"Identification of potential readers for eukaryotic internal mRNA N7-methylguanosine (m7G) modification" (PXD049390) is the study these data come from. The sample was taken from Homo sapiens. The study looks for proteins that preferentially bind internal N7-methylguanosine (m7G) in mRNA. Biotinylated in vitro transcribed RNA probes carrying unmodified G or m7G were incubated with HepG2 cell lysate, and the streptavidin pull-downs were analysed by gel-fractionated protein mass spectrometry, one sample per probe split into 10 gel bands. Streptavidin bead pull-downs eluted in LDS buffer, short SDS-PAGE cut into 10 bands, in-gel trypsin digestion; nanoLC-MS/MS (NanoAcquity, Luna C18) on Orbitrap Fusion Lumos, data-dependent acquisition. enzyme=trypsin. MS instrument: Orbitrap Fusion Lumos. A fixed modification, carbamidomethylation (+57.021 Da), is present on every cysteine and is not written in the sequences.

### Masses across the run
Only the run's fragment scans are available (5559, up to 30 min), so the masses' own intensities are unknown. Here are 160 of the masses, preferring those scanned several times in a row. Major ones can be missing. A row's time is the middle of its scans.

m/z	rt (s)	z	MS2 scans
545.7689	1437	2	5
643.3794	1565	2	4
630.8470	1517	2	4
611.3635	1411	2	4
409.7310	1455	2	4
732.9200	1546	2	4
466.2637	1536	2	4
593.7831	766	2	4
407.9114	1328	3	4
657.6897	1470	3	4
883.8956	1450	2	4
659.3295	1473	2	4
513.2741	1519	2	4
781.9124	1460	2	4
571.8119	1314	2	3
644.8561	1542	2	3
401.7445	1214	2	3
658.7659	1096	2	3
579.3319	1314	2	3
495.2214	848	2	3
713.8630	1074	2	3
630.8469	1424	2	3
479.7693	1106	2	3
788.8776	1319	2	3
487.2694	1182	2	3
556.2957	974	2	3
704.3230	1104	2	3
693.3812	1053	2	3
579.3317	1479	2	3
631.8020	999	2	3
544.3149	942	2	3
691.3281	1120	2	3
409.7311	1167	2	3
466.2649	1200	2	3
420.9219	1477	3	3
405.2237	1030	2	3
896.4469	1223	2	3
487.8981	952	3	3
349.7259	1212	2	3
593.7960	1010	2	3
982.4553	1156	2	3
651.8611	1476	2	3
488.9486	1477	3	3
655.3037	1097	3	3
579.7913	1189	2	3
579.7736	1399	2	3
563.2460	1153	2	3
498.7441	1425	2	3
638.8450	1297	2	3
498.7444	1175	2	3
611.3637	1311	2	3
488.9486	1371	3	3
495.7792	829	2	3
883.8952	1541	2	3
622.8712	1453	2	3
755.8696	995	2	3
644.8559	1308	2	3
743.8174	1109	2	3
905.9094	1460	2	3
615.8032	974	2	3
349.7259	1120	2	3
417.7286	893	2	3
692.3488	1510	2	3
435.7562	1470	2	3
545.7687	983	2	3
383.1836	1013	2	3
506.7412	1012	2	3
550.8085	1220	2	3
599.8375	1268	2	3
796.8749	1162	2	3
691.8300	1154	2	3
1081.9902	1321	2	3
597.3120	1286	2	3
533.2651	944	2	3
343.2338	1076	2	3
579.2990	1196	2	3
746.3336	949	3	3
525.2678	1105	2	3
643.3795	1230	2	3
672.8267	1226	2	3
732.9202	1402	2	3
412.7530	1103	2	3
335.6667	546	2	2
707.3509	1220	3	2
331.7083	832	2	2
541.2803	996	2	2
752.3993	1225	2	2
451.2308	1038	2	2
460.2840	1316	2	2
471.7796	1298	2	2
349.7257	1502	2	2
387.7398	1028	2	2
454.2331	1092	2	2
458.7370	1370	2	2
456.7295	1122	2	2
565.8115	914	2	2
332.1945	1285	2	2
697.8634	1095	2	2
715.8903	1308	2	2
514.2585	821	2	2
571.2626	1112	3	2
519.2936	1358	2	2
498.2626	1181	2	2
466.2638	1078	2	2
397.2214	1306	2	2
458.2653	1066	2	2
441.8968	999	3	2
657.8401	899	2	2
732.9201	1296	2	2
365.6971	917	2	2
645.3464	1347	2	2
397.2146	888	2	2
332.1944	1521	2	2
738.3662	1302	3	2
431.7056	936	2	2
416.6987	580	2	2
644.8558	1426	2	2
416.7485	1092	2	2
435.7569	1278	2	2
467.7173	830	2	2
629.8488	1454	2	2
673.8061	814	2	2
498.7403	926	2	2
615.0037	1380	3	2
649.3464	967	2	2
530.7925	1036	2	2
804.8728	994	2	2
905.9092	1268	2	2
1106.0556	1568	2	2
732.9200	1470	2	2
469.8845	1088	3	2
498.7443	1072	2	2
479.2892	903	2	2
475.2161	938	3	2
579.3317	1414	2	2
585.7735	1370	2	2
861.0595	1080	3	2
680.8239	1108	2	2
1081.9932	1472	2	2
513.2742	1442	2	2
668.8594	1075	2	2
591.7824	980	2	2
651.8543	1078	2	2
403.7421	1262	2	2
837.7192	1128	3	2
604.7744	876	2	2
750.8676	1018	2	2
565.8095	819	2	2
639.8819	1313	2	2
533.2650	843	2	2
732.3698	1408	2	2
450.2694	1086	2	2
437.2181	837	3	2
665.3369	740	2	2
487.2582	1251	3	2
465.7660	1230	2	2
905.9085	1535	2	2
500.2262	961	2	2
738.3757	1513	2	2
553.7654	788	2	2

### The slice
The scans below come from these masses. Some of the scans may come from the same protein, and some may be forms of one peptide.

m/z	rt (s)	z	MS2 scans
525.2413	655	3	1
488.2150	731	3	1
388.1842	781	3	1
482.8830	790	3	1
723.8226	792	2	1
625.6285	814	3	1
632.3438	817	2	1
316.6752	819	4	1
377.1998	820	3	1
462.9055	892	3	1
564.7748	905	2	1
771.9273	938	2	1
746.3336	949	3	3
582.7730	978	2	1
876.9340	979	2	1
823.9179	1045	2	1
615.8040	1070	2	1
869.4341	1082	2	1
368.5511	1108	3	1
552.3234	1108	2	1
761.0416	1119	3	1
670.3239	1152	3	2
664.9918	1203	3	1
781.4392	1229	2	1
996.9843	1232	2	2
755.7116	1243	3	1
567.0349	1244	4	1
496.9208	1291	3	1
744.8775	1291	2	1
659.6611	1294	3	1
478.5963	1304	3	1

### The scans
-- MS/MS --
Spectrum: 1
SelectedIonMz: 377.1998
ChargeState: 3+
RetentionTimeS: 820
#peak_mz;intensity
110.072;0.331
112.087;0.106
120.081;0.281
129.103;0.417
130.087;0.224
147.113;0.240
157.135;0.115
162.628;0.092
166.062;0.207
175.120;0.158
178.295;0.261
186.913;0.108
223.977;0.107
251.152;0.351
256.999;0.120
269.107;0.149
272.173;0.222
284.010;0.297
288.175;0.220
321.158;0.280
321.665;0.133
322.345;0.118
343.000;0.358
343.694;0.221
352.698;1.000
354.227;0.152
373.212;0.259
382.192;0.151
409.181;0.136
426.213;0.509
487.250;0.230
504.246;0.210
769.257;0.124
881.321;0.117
First choice: RPGDERFPR
Certainty: very high
Other contenders: -
From: pre-mRNA 3' end processing protein WDR33 (WDR33, Q9C0J8)
Peak identities:
ion	m/z
y1+	175.12
y2+	272.17
y4++	288.18
y5++	352.70
y8++	487.25
b4+	426.21
y5-H2O++	343.69
Imm-R-NH3	112.09
Imm-F	120.08

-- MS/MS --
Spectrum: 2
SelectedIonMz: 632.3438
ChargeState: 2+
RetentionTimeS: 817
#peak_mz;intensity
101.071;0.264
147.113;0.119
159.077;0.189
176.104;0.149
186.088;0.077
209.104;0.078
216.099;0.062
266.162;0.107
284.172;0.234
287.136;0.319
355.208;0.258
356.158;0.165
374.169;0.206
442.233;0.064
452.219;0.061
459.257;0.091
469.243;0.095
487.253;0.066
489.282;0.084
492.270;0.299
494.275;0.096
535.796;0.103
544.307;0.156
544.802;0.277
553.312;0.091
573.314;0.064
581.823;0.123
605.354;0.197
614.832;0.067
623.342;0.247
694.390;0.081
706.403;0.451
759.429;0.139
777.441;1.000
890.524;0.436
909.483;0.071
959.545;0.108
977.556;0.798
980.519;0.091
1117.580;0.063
First choice: TGQSLATLHAHK
Certainty: very high
Other contenders: -
From: pre-mRNA 3' end processing protein WDR33 (WDR33, Q9C0J8)
Peak identities:
ion	m/z
y1+	147.11
y2+	284.17
y3+	355.21
y4+	492.27
y5+	605.35
y6+	706.40
y7+	777.44
y8+	890.52
y9+	977.56
y9++	489.28
y10++	553.31
y11++	581.82
b2+	159.08
b3+	287.14
b4+	374.17
b5+	487.25
b9+	909.48
b10+	980.52
b11+	1117.58
y2-H2O+	266.16
y7-H2O+	759.43
y9-H2O+	959.55
y10-H2O++	544.31
y10-NH3++	544.80
y11-NH3++	573.31
b4-H2O+	356.16
b5-H2O+	469.24
a5+	459.26
precursor-H2O++	623.34
GQ internal	186.09
HA internal	209.10
QS internal	216.10
Imm-Q	101.07

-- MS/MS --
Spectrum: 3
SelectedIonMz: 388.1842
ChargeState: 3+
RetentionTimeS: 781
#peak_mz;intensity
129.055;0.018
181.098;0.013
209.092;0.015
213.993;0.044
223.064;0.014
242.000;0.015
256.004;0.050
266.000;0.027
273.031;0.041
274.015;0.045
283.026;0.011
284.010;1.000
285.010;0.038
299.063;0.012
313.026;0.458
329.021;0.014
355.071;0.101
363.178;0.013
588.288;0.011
First choice: EPGPGHEHFR
Certainty: low
Other contenders: -
From: pre-mRNA 3' end processing protein WDR33 (WDR33, Q9C0J8), if the peptide is right
Peak identities:
ion	m/z
y4+	588.29
y5++	363.18
b2-H2O+	209.09

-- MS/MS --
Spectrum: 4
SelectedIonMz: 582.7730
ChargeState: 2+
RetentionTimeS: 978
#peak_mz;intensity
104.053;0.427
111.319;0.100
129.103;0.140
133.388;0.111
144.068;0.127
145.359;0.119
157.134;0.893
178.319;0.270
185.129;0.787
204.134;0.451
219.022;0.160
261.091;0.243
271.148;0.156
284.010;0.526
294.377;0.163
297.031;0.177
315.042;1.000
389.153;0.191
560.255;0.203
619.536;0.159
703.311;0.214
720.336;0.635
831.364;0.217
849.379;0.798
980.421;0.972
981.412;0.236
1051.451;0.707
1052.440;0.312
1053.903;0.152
First choice: LAMEQEQMGK
Certainty: very high
Other contenders: -
From: pre-mRNA 3' end processing protein WDR33 (WDR33, Q9C0J8)
Peak identities:
ion	m/z
y2+	204.13
y6+	720.34
y7+	849.38
y8+	980.42
y9+	1051.45
b2+	185.13
y1-H2O+	129.10
y6-NH3+	703.31
y7-H2O+	831.36
a2+	157.13
ME internal	261.09
MEQ internal	389.15
Imm-M	104.05

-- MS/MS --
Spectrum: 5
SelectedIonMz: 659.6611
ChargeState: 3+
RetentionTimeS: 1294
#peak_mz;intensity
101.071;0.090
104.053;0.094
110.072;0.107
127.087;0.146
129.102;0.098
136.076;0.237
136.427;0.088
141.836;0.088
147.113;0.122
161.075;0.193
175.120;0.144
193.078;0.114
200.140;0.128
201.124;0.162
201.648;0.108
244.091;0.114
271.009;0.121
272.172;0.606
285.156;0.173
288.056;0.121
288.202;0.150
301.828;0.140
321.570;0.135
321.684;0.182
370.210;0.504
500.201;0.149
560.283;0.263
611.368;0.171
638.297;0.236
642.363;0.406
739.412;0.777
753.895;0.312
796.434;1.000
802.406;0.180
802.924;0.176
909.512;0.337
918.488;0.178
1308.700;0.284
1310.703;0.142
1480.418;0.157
First choice: GMQGPPPQGSMLGPPQELR
Certainty: high
Other contenders: -
From: pre-mRNA 3' end processing protein WDR33 (WDR33, Q9C0J8)
Peak identities:
ion	m/z
y1+	175.12
y2+	288.20
y5+	642.36
y5++	321.68
y6+	739.41
y6++	370.21
y7+	796.43
y8+	909.51
y14++	753.90
y15++	802.41
a2+	161.08
Imm-Q	101.07
Imm-M	104.05

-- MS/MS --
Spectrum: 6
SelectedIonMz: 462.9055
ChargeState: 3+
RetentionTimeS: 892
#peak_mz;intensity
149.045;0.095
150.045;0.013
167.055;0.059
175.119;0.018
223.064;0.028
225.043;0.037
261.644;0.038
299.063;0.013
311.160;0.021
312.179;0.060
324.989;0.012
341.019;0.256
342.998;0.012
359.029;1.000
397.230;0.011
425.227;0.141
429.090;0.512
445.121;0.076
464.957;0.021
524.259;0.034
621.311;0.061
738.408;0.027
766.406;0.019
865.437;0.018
First choice: RGGPGPPFPPDHR
Certainty: very high
Other contenders: -
From: pre-mRNA 3' end processing protein WDR33 (WDR33, Q9C0J8)
Peak identities:
ion	m/z
y1+	175.12
y2+	312.18
y4+	524.26
y5+	621.31
y5++	311.16
y7+	865.44
b5+	425.23
b6++	261.64
b8+	766.41
a5+	397.23
a8+	738.41

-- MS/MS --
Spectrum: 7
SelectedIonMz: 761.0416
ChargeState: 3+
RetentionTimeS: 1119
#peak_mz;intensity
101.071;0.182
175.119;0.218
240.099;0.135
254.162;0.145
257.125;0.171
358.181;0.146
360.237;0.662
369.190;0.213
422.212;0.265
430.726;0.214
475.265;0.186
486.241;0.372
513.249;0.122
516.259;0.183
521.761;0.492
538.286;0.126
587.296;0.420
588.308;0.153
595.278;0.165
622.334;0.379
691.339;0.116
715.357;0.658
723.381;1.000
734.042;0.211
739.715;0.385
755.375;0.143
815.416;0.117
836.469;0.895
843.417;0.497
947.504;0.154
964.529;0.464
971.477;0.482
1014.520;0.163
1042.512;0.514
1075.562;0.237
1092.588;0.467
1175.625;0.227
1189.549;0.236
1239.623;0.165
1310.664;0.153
First choice: RPDFAQQQAM[Oxidation]QQLTFDGKR
Certainty: very high
Other contenders: -
From: pre-mRNA 3' end processing protein WDR33 (WDR33, Q9C0J8)
Peak identities:
ion	m/z
y1+	175.12
y3+	360.24
y4+	475.27
y5+	622.33
y6+	723.38
y7+	836.47
y8+	964.53
y9+	1092.59
y10+	1239.62
y11+	1310.66
b2+	254.16
b3+	369.19
b4+	516.26
b5+	587.30
b6+	715.36
b6++	358.18
b7+	843.42
b7++	422.21
b8+	971.48
b8++	486.24
b9+	1042.51
b9++	521.76
b10+	1189.55
b10++	595.28
y8-NH3+	947.50
y9-NH3+	1075.56
y9-NH3++	538.29
y10-CH4SO+	1175.63
b9-NH3++	513.25
a7+	815.42
a9+	1014.52
precursor-CH4SO+++	739.72
precursor-NH3+++	755.38
QQ internal	257.13
Imm-Q	101.07

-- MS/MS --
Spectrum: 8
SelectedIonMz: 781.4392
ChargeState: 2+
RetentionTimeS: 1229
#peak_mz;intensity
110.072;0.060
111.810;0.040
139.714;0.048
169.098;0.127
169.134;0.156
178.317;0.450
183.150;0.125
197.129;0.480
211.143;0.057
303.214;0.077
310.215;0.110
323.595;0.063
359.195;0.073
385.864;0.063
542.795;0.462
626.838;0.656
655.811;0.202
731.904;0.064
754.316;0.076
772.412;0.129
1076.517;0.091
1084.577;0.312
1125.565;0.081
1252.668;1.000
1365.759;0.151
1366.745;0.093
First choice: VPIPAPNEVLNDRK
Certainty: high
Other contenders: -
From: pre-mRNA 3' end processing protein WDR33 (WDR33, Q9C0J8)
Peak identities:
ion	m/z
y2+	303.21
y9+	1084.58
y9++	542.80
y11+	1252.67
y11++	626.84
y12+	1365.76
y13++	731.90
b2+	197.13
b3+	310.22
a2+	169.13
PA internal	169.10
PI-CO internal	183.15
PI internal	211.14

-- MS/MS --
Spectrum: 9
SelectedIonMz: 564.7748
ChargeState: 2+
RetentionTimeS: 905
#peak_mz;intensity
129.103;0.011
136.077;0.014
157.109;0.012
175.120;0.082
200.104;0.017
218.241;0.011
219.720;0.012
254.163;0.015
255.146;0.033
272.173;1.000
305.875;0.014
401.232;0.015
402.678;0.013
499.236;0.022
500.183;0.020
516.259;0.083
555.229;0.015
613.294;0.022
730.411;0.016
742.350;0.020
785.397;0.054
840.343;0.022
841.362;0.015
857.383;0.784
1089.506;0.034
First choice: FPRDPEDPR
Certainty: very high
Other contenders: -
From: pre-mRNA 3' end processing protein WDR33 (WDR33, Q9C0J8)
Peak identities:
ion	m/z
y1+	175.12
y2+	272.17
y5+	613.29
b3+	401.23
b4+	516.26
b6+	742.35
b7+	857.38
y1-H2O+	157.11
y2-H2O+	254.16
y2-NH3+	255.15
b4-NH3+	499.24

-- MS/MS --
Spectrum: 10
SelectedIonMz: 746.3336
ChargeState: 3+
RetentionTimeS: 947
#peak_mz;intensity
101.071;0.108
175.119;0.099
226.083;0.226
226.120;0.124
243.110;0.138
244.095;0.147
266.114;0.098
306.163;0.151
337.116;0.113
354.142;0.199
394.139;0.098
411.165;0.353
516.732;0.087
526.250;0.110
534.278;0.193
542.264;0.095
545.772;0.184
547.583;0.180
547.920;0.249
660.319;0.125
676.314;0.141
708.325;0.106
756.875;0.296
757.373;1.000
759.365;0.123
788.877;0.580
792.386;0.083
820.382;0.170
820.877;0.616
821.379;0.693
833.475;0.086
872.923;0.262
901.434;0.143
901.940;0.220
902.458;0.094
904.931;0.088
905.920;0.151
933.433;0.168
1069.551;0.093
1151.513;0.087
First choice: ENQGPAPQGM[Oxidation]IM[Oxidation]GHPPQEMR
Certainty: high
Other contenders: -
From: pre-mRNA 3' end processing protein WDR33 (WDR33, Q9C0J8)
Peak identities:
ion	m/z
y1+	175.12
y2+	306.16
y5+	660.32
y6+	757.37
y12++	708.33
y14++	820.88
y16++	904.93
y17++	933.43
b2+	244.10
y14-CH4SO++	788.88
y16-CH4SO++	872.92
y17-CH4SO++	901.43
b2-H2O+	226.08
b3-H2O+	354.14
b4-H2O+	411.17
b7-H2O+	676.31
PQ internal	226.12
NQ internal	243.11
Imm-Q	101.07
y14++ isotope	821.38
y17-CH4SO++ isotope	901.94

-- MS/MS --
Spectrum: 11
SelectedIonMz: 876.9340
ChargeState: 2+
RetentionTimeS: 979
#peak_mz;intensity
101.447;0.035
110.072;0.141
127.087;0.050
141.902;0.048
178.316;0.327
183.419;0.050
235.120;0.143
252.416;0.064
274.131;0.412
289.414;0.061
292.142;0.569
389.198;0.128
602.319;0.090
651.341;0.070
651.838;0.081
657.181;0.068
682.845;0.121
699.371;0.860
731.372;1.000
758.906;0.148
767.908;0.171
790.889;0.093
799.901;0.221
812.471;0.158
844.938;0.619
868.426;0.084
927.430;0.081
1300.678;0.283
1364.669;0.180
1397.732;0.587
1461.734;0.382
First choice: GPHPPGGLLGHGPQEM[Oxidation]R
Certainty: high
Other contenders: -
From: pre-mRNA 3' end processing protein WDR33 (WDR33, Q9C0J8)
Peak identities:
ion	m/z
y13++	682.85
y14+	1461.73
y14++	731.37
y15++	799.90
b3+	292.14
b4+	389.20
b14++	651.84
y13-CH4SO+	1300.68
y14-CH4SO+	1397.73
y14-CH4SO++	699.37
y15-H2O++	790.89
b3-H2O+	274.13
a2+	127.09
precursor-CH4SO++	844.94
precursor-NH3++	868.43
PH internal	235.12
Imm-H	110.07

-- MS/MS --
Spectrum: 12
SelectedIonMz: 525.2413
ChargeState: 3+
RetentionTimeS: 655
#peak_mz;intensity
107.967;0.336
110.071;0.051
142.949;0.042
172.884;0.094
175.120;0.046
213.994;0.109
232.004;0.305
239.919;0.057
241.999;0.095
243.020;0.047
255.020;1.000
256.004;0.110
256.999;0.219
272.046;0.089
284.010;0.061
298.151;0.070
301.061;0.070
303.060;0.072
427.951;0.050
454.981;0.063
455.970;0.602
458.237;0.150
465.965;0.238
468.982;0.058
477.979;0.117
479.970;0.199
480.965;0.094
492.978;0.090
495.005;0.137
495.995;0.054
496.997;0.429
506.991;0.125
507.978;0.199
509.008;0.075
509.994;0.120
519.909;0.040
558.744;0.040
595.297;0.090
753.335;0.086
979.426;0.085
First choice: RHEQ[Deamidated]SGGPEHGPER
Certainty: moderate
Other contenders: -
From: pre-mRNA 3' end processing protein WDR33 (WDR33, Q9C0J8), if the peptide is right
Peak identities:
ion	m/z
y1+	175.12
y4+	458.24
y5+	595.30
y5++	298.15
b7+	753.34
b9+	979.43
b10++	558.74
Imm-H	110.07

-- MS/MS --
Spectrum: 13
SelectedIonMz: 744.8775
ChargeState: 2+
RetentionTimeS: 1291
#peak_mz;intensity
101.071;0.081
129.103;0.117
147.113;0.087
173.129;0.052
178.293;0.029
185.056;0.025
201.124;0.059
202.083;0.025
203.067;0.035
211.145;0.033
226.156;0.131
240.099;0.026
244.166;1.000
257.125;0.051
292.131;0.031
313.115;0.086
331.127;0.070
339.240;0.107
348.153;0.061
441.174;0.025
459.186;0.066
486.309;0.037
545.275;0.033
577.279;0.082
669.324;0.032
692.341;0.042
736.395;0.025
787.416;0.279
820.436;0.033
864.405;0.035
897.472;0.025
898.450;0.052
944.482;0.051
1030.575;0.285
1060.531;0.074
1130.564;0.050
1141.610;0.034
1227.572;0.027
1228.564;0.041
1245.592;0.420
First choice: DSQQPIKFWDPK
Certainty: very high
Other contenders: -
From: pre-mRNA 3' end processing protein WDR33 (WDR33, Q9C0J8)
Peak identities:
ion	m/z
y1+	147.11
y2+	244.17
y4+	545.28
y5+	692.34
y6+	820.44
y8+	1030.58
b2+	203.07
b3+	331.13
b4+	459.19
b6+	669.32
b8+	944.48
b9+	1130.56
b10+	1245.59
y1-H2O+	129.10
y2-H2O+	226.16
y9-NH3+	1141.61
b2-H2O+	185.06
b3-H2O+	313.12
b4-H2O+	441.17
b10-H2O+	1227.57
b10-NH3+	1228.56
PI internal	211.15
QQ internal	257.13
PIK internal	339.24
PIKF internal	486.31
KFWD internal	577.28
PIKFWD internal	787.42
Imm-Q	101.07

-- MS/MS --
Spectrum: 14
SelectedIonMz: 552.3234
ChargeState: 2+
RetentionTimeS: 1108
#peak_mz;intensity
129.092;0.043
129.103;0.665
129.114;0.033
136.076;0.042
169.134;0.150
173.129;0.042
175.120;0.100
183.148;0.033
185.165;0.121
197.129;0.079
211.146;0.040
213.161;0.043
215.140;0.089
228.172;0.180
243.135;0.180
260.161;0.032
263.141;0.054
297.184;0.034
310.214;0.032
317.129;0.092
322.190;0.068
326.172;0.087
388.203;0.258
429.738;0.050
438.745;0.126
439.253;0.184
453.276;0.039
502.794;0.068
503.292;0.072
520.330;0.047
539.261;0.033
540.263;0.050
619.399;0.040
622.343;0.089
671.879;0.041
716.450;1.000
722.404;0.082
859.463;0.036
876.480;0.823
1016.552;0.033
First choice: VKCPVFVVR
Certainty: very high
Other contenders: -
From: pre-mRNA 3' end processing protein WDR33 (WDR33, Q9C0J8)
Peak identities:
ion	m/z
y1+	175.12
y4+	520.33
y5+	619.40
y6+	716.45
y7+	876.48
y7++	438.75
y8++	502.79
b2+	228.17
b3+	388.20
b4++	243.14
y7-NH3+	859.46
b2-NH3+	211.15
PV-CO internal	169.13
PV internal	197.13
Imm-R	129.11
y8++ isotope	503.29

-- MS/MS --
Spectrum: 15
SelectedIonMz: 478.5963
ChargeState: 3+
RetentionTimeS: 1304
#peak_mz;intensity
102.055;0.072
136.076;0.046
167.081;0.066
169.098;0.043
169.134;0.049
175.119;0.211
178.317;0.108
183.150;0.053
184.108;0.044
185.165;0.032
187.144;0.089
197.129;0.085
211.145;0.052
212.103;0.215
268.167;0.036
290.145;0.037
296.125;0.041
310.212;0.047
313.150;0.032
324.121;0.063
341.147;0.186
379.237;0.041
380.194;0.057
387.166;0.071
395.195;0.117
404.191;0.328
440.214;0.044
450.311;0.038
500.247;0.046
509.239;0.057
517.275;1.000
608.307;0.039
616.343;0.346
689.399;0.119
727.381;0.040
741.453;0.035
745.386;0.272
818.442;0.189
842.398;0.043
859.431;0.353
Against scan 8, the neutral mass is about 128.10 Da lighter. Shared peaks include that scan's b2+ and b3+. Moved by the same mass: that scan's y2+ to 175.12 (y1+ here).
First choice: VPIPAPNEVLNDR
Certainty: very high
Other contenders: -
From: pre-mRNA 3' end processing protein WDR33 (WDR33, Q9C0J8)
Peak identities:
ion	m/z
y1+	175.12
y2+	290.15
y3+	404.19
y4+	517.28
y5+	616.34
y6+	745.39
y7+	859.43
b2+	197.13
b3+	310.21
b7+	689.40
b8+	818.44
y3-NH3+	387.17
y4-NH3+	500.25
y6-H2O+	727.38
y7-NH3+	842.40
a2+	169.13
PA internal	169.10
PI-CO internal	183.15
PN-CO internal	184.11
PI internal	211.15
PN internal	212.10
PNE internal	341.15
PIPA internal	379.24
PAPN internal	380.19
PNEV internal	440.21
PAPNE internal	509.24
PAPNEV internal	608.31
Imm-E	102.06

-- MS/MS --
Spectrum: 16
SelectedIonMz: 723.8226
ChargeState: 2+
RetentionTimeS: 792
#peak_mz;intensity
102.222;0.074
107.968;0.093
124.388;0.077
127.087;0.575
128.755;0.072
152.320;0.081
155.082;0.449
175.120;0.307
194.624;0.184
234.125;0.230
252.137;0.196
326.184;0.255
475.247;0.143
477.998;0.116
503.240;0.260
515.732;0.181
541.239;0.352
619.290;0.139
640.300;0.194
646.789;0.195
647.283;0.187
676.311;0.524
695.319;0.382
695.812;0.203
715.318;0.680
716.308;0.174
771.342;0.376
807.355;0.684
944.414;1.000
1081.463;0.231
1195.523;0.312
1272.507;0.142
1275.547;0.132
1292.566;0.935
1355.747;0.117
First choice: GPPNHHMGPMSER
Certainty: very high
Other contenders: -
From: pre-mRNA 3' end processing protein WDR33 (WDR33, Q9C0J8)
Peak identities:
ion	m/z
y1+	175.12
y5+	619.29
y6+	676.31
y7+	807.36
y8+	944.41
y9+	1081.46
y9++	541.24
y10+	1195.52
y11+	1292.57
y11++	646.79
y12++	695.32
b2+	155.08
b3+	252.14
b5+	503.24
b6+	640.30
b7+	771.34
b12+	1272.51
y11-NH3+	1275.55
b3-H2O+	234.13
a2+	127.09
a5+	475.25
precursor-NH3++	715.32

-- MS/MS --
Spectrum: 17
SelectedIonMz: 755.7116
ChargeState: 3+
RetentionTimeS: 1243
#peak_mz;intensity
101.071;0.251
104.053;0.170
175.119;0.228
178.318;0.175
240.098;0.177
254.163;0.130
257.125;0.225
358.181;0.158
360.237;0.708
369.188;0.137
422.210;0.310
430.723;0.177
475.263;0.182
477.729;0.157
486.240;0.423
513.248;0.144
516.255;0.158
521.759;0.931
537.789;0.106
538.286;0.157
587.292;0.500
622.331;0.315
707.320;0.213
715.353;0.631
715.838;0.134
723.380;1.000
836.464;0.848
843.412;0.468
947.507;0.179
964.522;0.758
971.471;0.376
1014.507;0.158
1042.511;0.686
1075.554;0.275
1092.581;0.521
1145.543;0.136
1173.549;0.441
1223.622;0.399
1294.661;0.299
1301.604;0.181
Relative to scan 7, the neutral mass is about 15.99 Da lighter. Recurring here: that scan's y1+, y3+, y4+, y5+, y6+, y7+, y8+ and y9+. Shifted by that mass: that scan's b10+ to 1173.55, y10+ to 1223.62, y11+ to 1294.66.
First choice: RPDFAQQQAMQQLTFDGKR
Certainty: very high
Other contenders: -
From: pre-mRNA 3' end processing protein WDR33 (WDR33, Q9C0J8)
Peak identities:
ion	m/z
y1+	175.12
y3+	360.24
y4+	475.26
y5+	622.33
y6+	723.38
y7+	836.46
y8+	964.52
y9+	1092.58
y10+	1223.62
y11+	1294.66
b2+	254.16
b3+	369.19
b4+	516.26
b5+	587.29
b6+	715.35
b6++	358.18
b7+	843.41
b7++	422.21
b8+	971.47
b8++	486.24
b9+	1042.51
b9++	521.76
b10+	1173.55
b11+	1301.60
y9-NH3+	1075.55
y9-H2O++	537.79
y9-NH3++	538.29
b8-NH3++	477.73
b9-NH3++	513.25
a9+	1014.51
QQ internal	257.13
Imm-Q	101.07
Imm-M	104.05

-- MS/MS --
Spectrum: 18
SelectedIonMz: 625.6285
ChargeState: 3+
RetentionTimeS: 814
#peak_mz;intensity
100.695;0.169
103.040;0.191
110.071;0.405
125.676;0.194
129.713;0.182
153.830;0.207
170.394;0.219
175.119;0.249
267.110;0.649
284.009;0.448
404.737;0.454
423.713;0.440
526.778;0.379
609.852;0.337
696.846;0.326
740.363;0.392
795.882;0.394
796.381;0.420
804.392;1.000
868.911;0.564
First choice: HEQSGGPEHGPERGPFR as its M+1 isotope
Certainty: high
Other contenders: -
From: pre-mRNA 3' end processing protein WDR33 (WDR33, Q9C0J8)
Peak identities:
ion	m/z
y1+	175.12
y9++	526.78
y13++	696.85
y14++	740.36
y15++	804.39
y16++	868.91
b2+	267.11
y15-NH3++	795.88
Imm-H	110.07
y15-NH3++ isotope	796.38

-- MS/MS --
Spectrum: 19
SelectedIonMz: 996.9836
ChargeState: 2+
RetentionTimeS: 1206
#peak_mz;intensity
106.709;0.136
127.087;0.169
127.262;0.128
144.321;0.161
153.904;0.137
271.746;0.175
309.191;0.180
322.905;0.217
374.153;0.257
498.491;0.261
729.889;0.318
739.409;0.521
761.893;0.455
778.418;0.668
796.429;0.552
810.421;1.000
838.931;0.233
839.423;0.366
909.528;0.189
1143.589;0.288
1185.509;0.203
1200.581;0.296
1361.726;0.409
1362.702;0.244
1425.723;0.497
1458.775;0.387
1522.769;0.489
Compared with scan 5, the neutral mass is about 15.99 Da heavier. Shared peaks include scan 5's y6+, y7+ and y8+. Shifted by that mass, divided by the ion's charge: scan 5's y14++ to 761.89.
First choice: GMQGPPPQGSM[Oxidation]LGPPQELR
Certainty: very high
Other contenders: -
From: pre-mRNA 3' end processing protein WDR33 (WDR33, Q9C0J8)
Peak identities:
ion	m/z
y6+	739.41
y7+	796.43
y8+	909.53
y10+	1143.59
y11+	1200.58
y13+	1425.72
y14+	1522.77
y14++	761.89
y15++	810.42
y16++	838.93
b4+	374.15
y7-H2O+	778.42
y13-CH4SO+	1361.73
y14-CH4SO+	1458.78
y14-CH4SO++	729.89

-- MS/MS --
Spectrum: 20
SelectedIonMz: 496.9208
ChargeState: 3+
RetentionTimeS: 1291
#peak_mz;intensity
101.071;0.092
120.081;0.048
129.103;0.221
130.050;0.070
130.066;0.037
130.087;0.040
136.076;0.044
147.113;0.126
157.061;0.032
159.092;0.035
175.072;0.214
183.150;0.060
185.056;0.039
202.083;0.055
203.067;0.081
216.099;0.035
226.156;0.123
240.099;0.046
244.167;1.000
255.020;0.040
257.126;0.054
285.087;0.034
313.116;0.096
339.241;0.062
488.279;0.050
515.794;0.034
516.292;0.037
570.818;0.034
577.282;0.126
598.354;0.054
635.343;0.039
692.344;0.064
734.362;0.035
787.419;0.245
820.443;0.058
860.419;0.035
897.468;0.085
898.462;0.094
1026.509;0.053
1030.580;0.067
The same neutral mass as scan 13, at another charge and at about the same time. Shared peaks include that scan's b2+, y1+, y2+, y5+, y6+ and y8+.
First choice: DSQQPIKFWDPK
Certainty: very high
Other contenders: -
From: pre-mRNA 3' end processing protein WDR33 (WDR33, Q9C0J8)
Peak identities:
ion	m/z
y1+	147.11
y2+	244.17
y5+	692.34
y6+	820.44
y8+	1030.58
y8++	515.79
b2+	203.07
y1-H2O+	129.10
y1-NH3+	130.09
y2-H2O+	226.16
y9-H2O++	570.82
y10-NH3++	635.34
b2-H2O+	185.06
b3-H2O+	313.12
a2+	175.07
SQ internal	216.10
QQ internal	257.13
PIK internal	339.24
KFWD internal	577.28
PIKFWD internal	787.42
Imm-Q	101.07
Imm-F	120.08
Imm-W	159.09
y8++ isotope	516.29

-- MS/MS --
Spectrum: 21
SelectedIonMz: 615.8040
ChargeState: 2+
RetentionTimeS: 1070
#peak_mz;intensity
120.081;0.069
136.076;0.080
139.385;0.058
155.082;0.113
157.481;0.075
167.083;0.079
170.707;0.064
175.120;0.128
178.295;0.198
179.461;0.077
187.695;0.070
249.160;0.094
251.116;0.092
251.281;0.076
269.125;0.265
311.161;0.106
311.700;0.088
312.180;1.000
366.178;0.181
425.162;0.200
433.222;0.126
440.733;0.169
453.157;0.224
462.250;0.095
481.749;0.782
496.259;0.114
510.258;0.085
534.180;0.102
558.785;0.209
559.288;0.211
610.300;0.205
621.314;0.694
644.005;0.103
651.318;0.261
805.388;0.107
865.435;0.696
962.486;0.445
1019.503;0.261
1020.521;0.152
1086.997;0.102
Relative to scan 6, this peptide measures about 156.10 Da lighter. The peaks in common include scan 6's y1+, y2+, y5+ and y7+. Shifted by that mass: that scan's b5+ to 269.13 (b4+ here), b8+ to 610.30 (b7+ here).
First choice: GGPGPPFPPDHR
Certainty: very high
Other contenders: -
From: pre-mRNA 3' end processing protein WDR33 (WDR33, Q9C0J8)
Peak identities:
ion	m/z
y1+	175.12
y2+	312.18
y5+	621.31
y7+	865.44
y7++	433.22
y8+	962.49
y8++	481.75
y9+	1019.50
y9++	510.26
y10++	558.79
b4+	269.13
b5+	366.18
b7+	610.30
b4-H2O+	251.12
GP internal	155.08
PGPPF internal	496.26
PPFPPD internal	651.32
Imm-F	120.08
y10++ isotope	559.29

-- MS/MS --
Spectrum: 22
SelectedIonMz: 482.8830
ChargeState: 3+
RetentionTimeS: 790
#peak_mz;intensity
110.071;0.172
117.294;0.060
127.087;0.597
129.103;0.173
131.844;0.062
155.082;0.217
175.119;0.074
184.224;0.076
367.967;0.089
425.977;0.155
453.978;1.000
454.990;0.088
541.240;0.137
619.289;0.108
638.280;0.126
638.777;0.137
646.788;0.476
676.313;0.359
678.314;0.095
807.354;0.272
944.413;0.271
The same neutral mass as scan 16, at another charge and at about the same time. The peaks in common include scan 16's b2+, y1+, y5+, y6+, y7+, y8+, y9++ and y11++.
First choice: GPPNHHMGPMSER
Certainty: very high
Other contenders: -
From: pre-mRNA 3' end processing protein WDR33 (WDR33, Q9C0J8)
Peak identities:
ion	m/z
y1+	175.12
y5+	619.29
y6+	676.31
y7+	807.35
y8+	944.41
y9++	541.24
y11++	646.79
b2+	155.08
y11-NH3++	638.28
a2+	127.09
Imm-H	110.07
y11-NH3++ isotope	638.78

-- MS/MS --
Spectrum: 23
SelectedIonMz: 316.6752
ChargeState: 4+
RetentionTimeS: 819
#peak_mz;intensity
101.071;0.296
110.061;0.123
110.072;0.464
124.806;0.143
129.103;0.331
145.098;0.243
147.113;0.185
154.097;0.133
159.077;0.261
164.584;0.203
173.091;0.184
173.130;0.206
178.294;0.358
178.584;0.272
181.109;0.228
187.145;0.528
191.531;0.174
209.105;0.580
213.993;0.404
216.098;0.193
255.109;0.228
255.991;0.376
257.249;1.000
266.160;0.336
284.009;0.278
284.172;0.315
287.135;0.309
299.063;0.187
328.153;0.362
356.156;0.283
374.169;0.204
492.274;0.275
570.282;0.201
Same neutral mass as scan 2, at another charge and at about the same time. The peaks in common include that scan's b2+, b3+, b4+, y1+, y2+ and y4+.
First choice: TGQSLATLHAHK
Certainty: very high
Other contenders: -
From: pre-mRNA 3' end processing protein WDR33 (WDR33, Q9C0J8)
Peak identities:
ion	m/z
y1+	147.11
y2+	284.17
y4+	492.27
b2+	159.08
b3+	287.14
b4+	374.17
y1-H2O+	129.10
y2-H2O+	266.16
b4-H2O+	356.16
Imm-Q	101.07
Imm-H	110.07

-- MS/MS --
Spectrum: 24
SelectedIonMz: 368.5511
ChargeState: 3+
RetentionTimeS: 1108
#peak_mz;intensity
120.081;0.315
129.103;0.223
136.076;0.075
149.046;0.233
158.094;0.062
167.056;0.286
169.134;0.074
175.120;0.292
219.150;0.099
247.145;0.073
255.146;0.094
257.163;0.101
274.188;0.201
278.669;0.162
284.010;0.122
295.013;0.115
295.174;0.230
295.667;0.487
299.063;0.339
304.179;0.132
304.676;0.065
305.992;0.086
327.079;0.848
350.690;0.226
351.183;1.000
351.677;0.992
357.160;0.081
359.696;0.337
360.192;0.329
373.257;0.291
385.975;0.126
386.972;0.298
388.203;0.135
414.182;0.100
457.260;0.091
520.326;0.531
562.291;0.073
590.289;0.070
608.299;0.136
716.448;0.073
The same neutral mass as scan 14, in a different charge state and at about the same time. The peaks in common include scan 14's b3+, y1+, y4+ and y6+.
First choice: VKCPVFVVR
Certainty: very high
Other contenders: -
From: pre-mRNA 3' end processing protein WDR33 (WDR33, Q9C0J8)
Peak identities:
ion	m/z
y1+	175.12
y2+	274.19
y3+	373.26
y4+	520.33
y6+	716.45
b3+	388.20
y1-NH3+	158.09
y2-NH3+	257.16
CPV internal	357.16
Imm-F	120.08

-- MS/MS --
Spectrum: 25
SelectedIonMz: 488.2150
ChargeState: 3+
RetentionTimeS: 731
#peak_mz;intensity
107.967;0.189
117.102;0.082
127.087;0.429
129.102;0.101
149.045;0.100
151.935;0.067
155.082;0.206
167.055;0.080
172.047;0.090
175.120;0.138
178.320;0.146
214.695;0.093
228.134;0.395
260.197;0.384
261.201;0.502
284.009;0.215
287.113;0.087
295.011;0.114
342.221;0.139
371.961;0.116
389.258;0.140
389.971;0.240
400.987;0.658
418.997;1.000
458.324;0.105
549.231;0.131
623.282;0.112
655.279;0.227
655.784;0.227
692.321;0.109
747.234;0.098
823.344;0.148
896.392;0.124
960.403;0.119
Against scan 16, the neutral mass is about 15.99 Da heavier. Recurring here: that scan's b2+ and y1+. Shifted by that mass, divided by the ion's charge: scan 16's y7+ to 823.34, y8+ to 960.40, y9++ to 549.23.
First choice: GPPNHHMGPM[Oxidation]SER
Certainty: low
Other contenders: GPPNHHM[Oxidation]GPMSER [very low]
From: pre-mRNA 3' end processing protein WDR33 (WDR33, Q9C0J8)
Peak identities (first sequence):
ion	m/z
y1+	175.12
y7+	823.34
y8+	960.40
y9++	549.23
b2+	155.08
a2+	127.09

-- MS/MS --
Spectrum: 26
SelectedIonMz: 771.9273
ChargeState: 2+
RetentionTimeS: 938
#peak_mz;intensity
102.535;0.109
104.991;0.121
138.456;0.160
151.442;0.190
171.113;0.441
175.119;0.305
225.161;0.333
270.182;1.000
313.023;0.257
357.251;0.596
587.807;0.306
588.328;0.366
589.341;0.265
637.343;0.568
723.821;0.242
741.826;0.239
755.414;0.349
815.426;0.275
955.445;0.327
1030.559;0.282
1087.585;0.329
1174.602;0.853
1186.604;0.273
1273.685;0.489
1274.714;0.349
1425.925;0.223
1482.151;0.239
First choice: GLVVSGSKDSQQPIK
Certainty: very high
Other contenders: -
From: pre-mRNA 3' end processing protein WDR33 (WDR33, Q9C0J8)
Peak identities:
ion	m/z
y3+	357.25
y7+	815.43
y9+	1030.56
y10+	1087.59
y11+	1174.60
y11++	587.81
y12+	1273.69
y12++	637.34
b2+	171.11
b3+	270.18
b12+	1186.60

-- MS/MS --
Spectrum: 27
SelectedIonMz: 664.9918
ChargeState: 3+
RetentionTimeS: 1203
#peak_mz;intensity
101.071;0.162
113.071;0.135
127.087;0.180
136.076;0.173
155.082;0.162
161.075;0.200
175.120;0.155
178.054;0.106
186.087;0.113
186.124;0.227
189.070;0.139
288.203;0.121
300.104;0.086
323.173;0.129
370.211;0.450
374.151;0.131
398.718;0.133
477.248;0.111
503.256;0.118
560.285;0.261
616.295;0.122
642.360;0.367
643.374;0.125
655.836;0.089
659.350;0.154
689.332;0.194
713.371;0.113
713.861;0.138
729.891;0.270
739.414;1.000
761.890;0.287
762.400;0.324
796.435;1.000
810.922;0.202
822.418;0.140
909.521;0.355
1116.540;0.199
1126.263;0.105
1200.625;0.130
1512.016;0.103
The same neutral mass as scan 19, at another charge and at about the same time. Shared peaks include that scan's b4+, y6+, y7+, y8+ and y14++.
First choice: GMQGPPPQGSM[Oxidation]LGPPQELR
Certainty: very high
Other contenders: -
From: pre-mRNA 3' end processing protein WDR33 (WDR33, Q9C0J8)
Peak identities:
ion	m/z
y1+	175.12
y2+	288.20
y5+	642.36
y6+	739.41
y6++	370.21
y7+	796.44
y7++	398.72
y8+	909.52
y11+	1200.63
y13++	713.37
y14++	761.89
b2+	189.07
b4+	374.15
y12-H2O++	655.84
y14-CH4SO++	729.89
b3-NH3+	300.10
a2+	161.08
GP-CO internal	127.09
GP internal	155.08
QG internal	186.09
PPQ internal	323.17
PPPQG internal	477.25
Imm-Q	101.07

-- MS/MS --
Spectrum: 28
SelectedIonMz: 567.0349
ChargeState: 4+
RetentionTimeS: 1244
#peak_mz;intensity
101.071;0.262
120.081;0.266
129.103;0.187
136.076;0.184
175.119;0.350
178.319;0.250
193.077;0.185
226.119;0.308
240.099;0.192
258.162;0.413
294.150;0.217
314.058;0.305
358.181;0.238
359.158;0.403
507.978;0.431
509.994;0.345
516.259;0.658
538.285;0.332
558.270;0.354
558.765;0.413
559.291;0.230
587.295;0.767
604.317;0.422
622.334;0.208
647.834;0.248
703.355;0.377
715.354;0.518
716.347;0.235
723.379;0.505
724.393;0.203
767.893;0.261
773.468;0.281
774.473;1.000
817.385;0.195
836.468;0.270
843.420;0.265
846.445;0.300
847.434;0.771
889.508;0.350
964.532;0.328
Same neutral mass as scan 17, at another charge and at about the same time. Recurring here: scan 17's b6+, b6++, b7+, y1+, y5+, y6+, y7+ and y8+.
First choice: RPDFAQQQAMQQLTFDGKR
Certainty: very high
Other contenders: -
From: pre-mRNA 3' end processing protein WDR33 (WDR33, Q9C0J8)
Peak identities:
ion	m/z
y1+	175.12
y5+	622.33
y6+	723.38
y7+	836.47
y8+	964.53
y11++	647.83
b4+	516.26
b5+	587.30
b5++	294.15
b6+	715.35
b6++	358.18
b7+	843.42
y5-H2O+	604.32
y9-NH3++	538.29
y12-NH3++	703.36
Imm-Q	101.07
Imm-F	120.08

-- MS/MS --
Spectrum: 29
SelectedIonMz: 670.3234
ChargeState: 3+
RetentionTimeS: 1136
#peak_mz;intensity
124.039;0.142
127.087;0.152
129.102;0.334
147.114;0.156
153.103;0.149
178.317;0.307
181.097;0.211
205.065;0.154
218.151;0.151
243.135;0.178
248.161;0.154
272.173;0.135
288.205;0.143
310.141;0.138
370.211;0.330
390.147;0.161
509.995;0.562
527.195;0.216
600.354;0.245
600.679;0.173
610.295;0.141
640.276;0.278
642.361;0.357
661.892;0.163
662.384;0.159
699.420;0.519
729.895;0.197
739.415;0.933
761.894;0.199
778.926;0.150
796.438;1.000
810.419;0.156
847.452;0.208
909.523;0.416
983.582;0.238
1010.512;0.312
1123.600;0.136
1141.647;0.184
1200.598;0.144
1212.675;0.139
Compared with scan 27, the neutral mass is about 15.99 Da heavier. The peaks in common include scan 27's y2+, y5+, y6+, y6++, y7+, y8+ and y14++. Shifted by that mass: scan 27's b2+ to 205.07, b4+ to 390.15.
First choice: GM[Oxidation]QGPPPQGSM[Oxidation]LGPPQELR
Certainty: very high
Other contenders: -
From: pre-mRNA 3' end processing protein WDR33 (WDR33, Q9C0J8)
Peak identities:
ion	m/z
y2+	288.21
y5+	642.36
y6+	739.42
y6++	370.21
y7+	796.44
y8+	909.52
y14++	761.89
y15++	810.42
b2+	205.07
b4+	390.15
y14-CH4SO++	729.90

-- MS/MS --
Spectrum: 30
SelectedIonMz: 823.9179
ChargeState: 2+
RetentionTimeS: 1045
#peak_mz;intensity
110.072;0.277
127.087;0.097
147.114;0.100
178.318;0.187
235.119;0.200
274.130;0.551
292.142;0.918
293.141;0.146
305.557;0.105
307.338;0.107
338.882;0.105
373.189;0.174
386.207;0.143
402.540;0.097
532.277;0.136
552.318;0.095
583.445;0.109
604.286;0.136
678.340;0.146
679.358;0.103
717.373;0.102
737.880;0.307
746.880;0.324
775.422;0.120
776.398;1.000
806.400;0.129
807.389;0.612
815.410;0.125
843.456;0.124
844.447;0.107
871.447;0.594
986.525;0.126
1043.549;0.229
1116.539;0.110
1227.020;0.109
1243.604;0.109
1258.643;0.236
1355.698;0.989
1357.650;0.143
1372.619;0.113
First choice: GPHPSQGPIPFQQQ[Deamidated]K
Certainty: low
Other contenders: GPHPSQGPIPFQQ[Deamidated]QK [very low]; GPHPSQGPIPFQ[Deamidated]QQK [very low]
From: pre-mRNA 3' end processing protein WDR33 (WDR33, Q9C0J8)
Peak identities (first sequence):
ion	m/z
y1+	147.11
y4+	532.28
y6+	776.40
y8+	986.53
y9+	1043.55
y11+	1258.64
y12+	1355.70
y12++	678.34
y13++	746.88
b3+	292.14
b6+	604.29
b9+	871.45
b12+	1243.60
y3-H2O+	386.21
y13-H2O++	737.88
b3-H2O+	274.13
a2+	127.09
precursor-NH3++	815.41
PH internal	235.12
PFQ internal	373.19
Imm-H	110.07

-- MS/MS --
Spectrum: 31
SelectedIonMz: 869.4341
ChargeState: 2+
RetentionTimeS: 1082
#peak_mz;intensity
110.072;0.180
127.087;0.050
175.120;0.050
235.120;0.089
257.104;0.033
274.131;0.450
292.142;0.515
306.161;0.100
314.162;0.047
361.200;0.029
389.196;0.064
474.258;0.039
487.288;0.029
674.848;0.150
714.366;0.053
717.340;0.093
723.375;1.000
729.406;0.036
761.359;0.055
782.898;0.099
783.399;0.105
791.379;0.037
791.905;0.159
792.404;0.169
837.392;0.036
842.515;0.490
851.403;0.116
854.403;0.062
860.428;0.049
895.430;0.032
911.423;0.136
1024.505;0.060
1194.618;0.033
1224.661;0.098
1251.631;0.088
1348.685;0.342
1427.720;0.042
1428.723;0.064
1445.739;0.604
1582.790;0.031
First choice: GPHPPGGLLGHGPQEMR as its M+1 isotope
Certainty: very high
Other contenders: -
From: pre-mRNA 3' end processing protein WDR33 (WDR33, Q9C0J8)
Peak identities:
ion	m/z
y1+	175.12
y2+	306.16
y6+	717.34
y7+	854.40
y8+	911.42
y9+	1024.51
y11+	1194.62
y12+	1251.63
y13+	1348.69
y13++	674.85
y14+	1445.74
y14++	723.38
y15+	1582.79
y15++	791.91
b3+	292.14
b4+	389.20
y14-H2O+	1427.72
y14-NH3+	1428.72
y14-H2O++	714.37
y15-H2O++	782.90
b3-H2O+	274.13
a2+	127.09
a4+	361.20
precursor-NH3++	860.43
PH internal	235.12
Imm-H	110.07
y15-H2O++ isotope	783.40
y15++ isotope	792.40

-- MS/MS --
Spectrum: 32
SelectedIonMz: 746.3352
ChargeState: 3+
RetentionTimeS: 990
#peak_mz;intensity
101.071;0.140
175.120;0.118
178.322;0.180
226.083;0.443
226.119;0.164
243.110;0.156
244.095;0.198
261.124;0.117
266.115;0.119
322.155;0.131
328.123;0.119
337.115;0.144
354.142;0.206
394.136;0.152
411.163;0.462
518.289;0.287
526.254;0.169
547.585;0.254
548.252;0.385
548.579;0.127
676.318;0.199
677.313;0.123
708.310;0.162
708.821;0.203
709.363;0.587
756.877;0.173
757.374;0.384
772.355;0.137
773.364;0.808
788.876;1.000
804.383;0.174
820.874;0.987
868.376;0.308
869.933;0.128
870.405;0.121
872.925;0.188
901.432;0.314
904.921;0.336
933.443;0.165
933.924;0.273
Same precursor as scan 10. A modification may sit on another residue here, which would move the fragments between the two sites. The peaks in common include scan 10's b2+, y1+, y12++, y14++, y16++ and y17++.
First choice: ENQGPAPQGMIM[Oxidation]GHPPQEM[Oxidation]R
Certainty: moderate
Other contenders: ENQGPAPQGM[Oxidation]IMGHPPQEM[Oxidation]R [very low]
From: pre-mRNA 3' end processing protein WDR33 (WDR33, Q9C0J8)
Peak identities (first sequence):
ion	m/z
y1+	175.12
y2+	322.16
y5+	676.32
y6+	773.36
y12++	708.31
y13++	772.36
y14++	820.87
y16++	904.92
y17++	933.44
b2+	244.10
y6-CH4SO+	709.36
y14-CH4SO++	788.88
y16-CH4SO++	872.93
y17-CH4SO++	901.43
b2-H2O+	226.08
b3-H2O+	354.14
b4-H2O+	411.16
b8-H2O+	804.38
PQ internal	226.12
NQ internal	243.11
Imm-Q	101.07

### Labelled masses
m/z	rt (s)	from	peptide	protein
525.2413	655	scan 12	RHEQ[Deamidated]SGGPEHGPER (uncertain)	WDR33, if the peptide is right
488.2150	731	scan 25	GPPNHHMGPM[Oxidation]SER (site uncertain)	WDR33
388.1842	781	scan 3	EPGPGHEHFR (uncertain)	WDR33, if the peptide is right
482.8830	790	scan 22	GPPNHHMGPMSER	WDR33
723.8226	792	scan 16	GPPNHHMGPMSER	WDR33
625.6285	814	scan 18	HEQSGGPEHGPERGPFR as its M+1 isotope	WDR33
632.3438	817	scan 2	TGQSLATLHAHK	WDR33
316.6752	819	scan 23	TGQSLATLHAHK	WDR33
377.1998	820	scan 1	RPGDERFPR	WDR33
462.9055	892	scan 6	RGGPGPPFPPDHR	WDR33
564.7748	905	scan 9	FPRDPEDPR	WDR33
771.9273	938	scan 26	GLVVSGSKDSQQPIK	WDR33
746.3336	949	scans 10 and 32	ENQGPAPQGM[Oxidation]IM[Oxidation]GHPPQEMR	WDR33
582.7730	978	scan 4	LAMEQEQMGK	WDR33
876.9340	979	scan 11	GPHPPGGLLGHGPQEM[Oxidation]R	WDR33
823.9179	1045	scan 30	GPHPSQGPIPFQQQ[Deamidated]K (site uncertain)	WDR33
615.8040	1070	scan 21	GGPGPPFPPDHR	WDR33
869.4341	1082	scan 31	GPHPPGGLLGHGPQEMR as its M+1 isotope	WDR33
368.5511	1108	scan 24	VKCPVFVVR	WDR33
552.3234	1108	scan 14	VKCPVFVVR	WDR33
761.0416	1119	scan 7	RPDFAQQQAM[Oxidation]QQLTFDGKR	WDR33
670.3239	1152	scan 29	GM[Oxidation]QGPPPQGSM[Oxidation]LGPPQELR	WDR33
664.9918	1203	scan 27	GMQGPPPQGSM[Oxidation]LGPPQELR	WDR33
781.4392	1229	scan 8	VPIPAPNEVLNDRK	WDR33
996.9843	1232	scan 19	GMQGPPPQGSM[Oxidation]LGPPQELR	WDR33
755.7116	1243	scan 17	RPDFAQQQAMQQLTFDGKR	WDR33
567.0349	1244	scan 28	RPDFAQQQAMQQLTFDGKR	WDR33
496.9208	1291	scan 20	DSQQPIKFWDPK	WDR33
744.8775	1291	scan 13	DSQQPIKFWDPK	WDR33
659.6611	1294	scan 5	GMQGPPPQGSMLGPPQELR	WDR33
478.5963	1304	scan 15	VPIPAPNEVLNDR	WDR33

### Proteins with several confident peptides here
- Scans 1, 2, 4, 5, 6, 7, 8, 9, 10, 11, 13, 14, 15, 16, 17, 18, 19, 20, 21, 22, 23, 24, 25, 26, 27, 28, 29, 30, 31 and 32: 18 peptides of pre-mRNA 3' end processing protein WDR33 (WDR33, Q9C0J8). These scans cover residues 29-47, 118-126, 257-288, 452-461, 513-526, 792-828, 835-853, 892-906, 961-973, 975-991, 1047-1059 and 1081-1095 of its 1336 residues. Scans 3 and 12 may belong here too.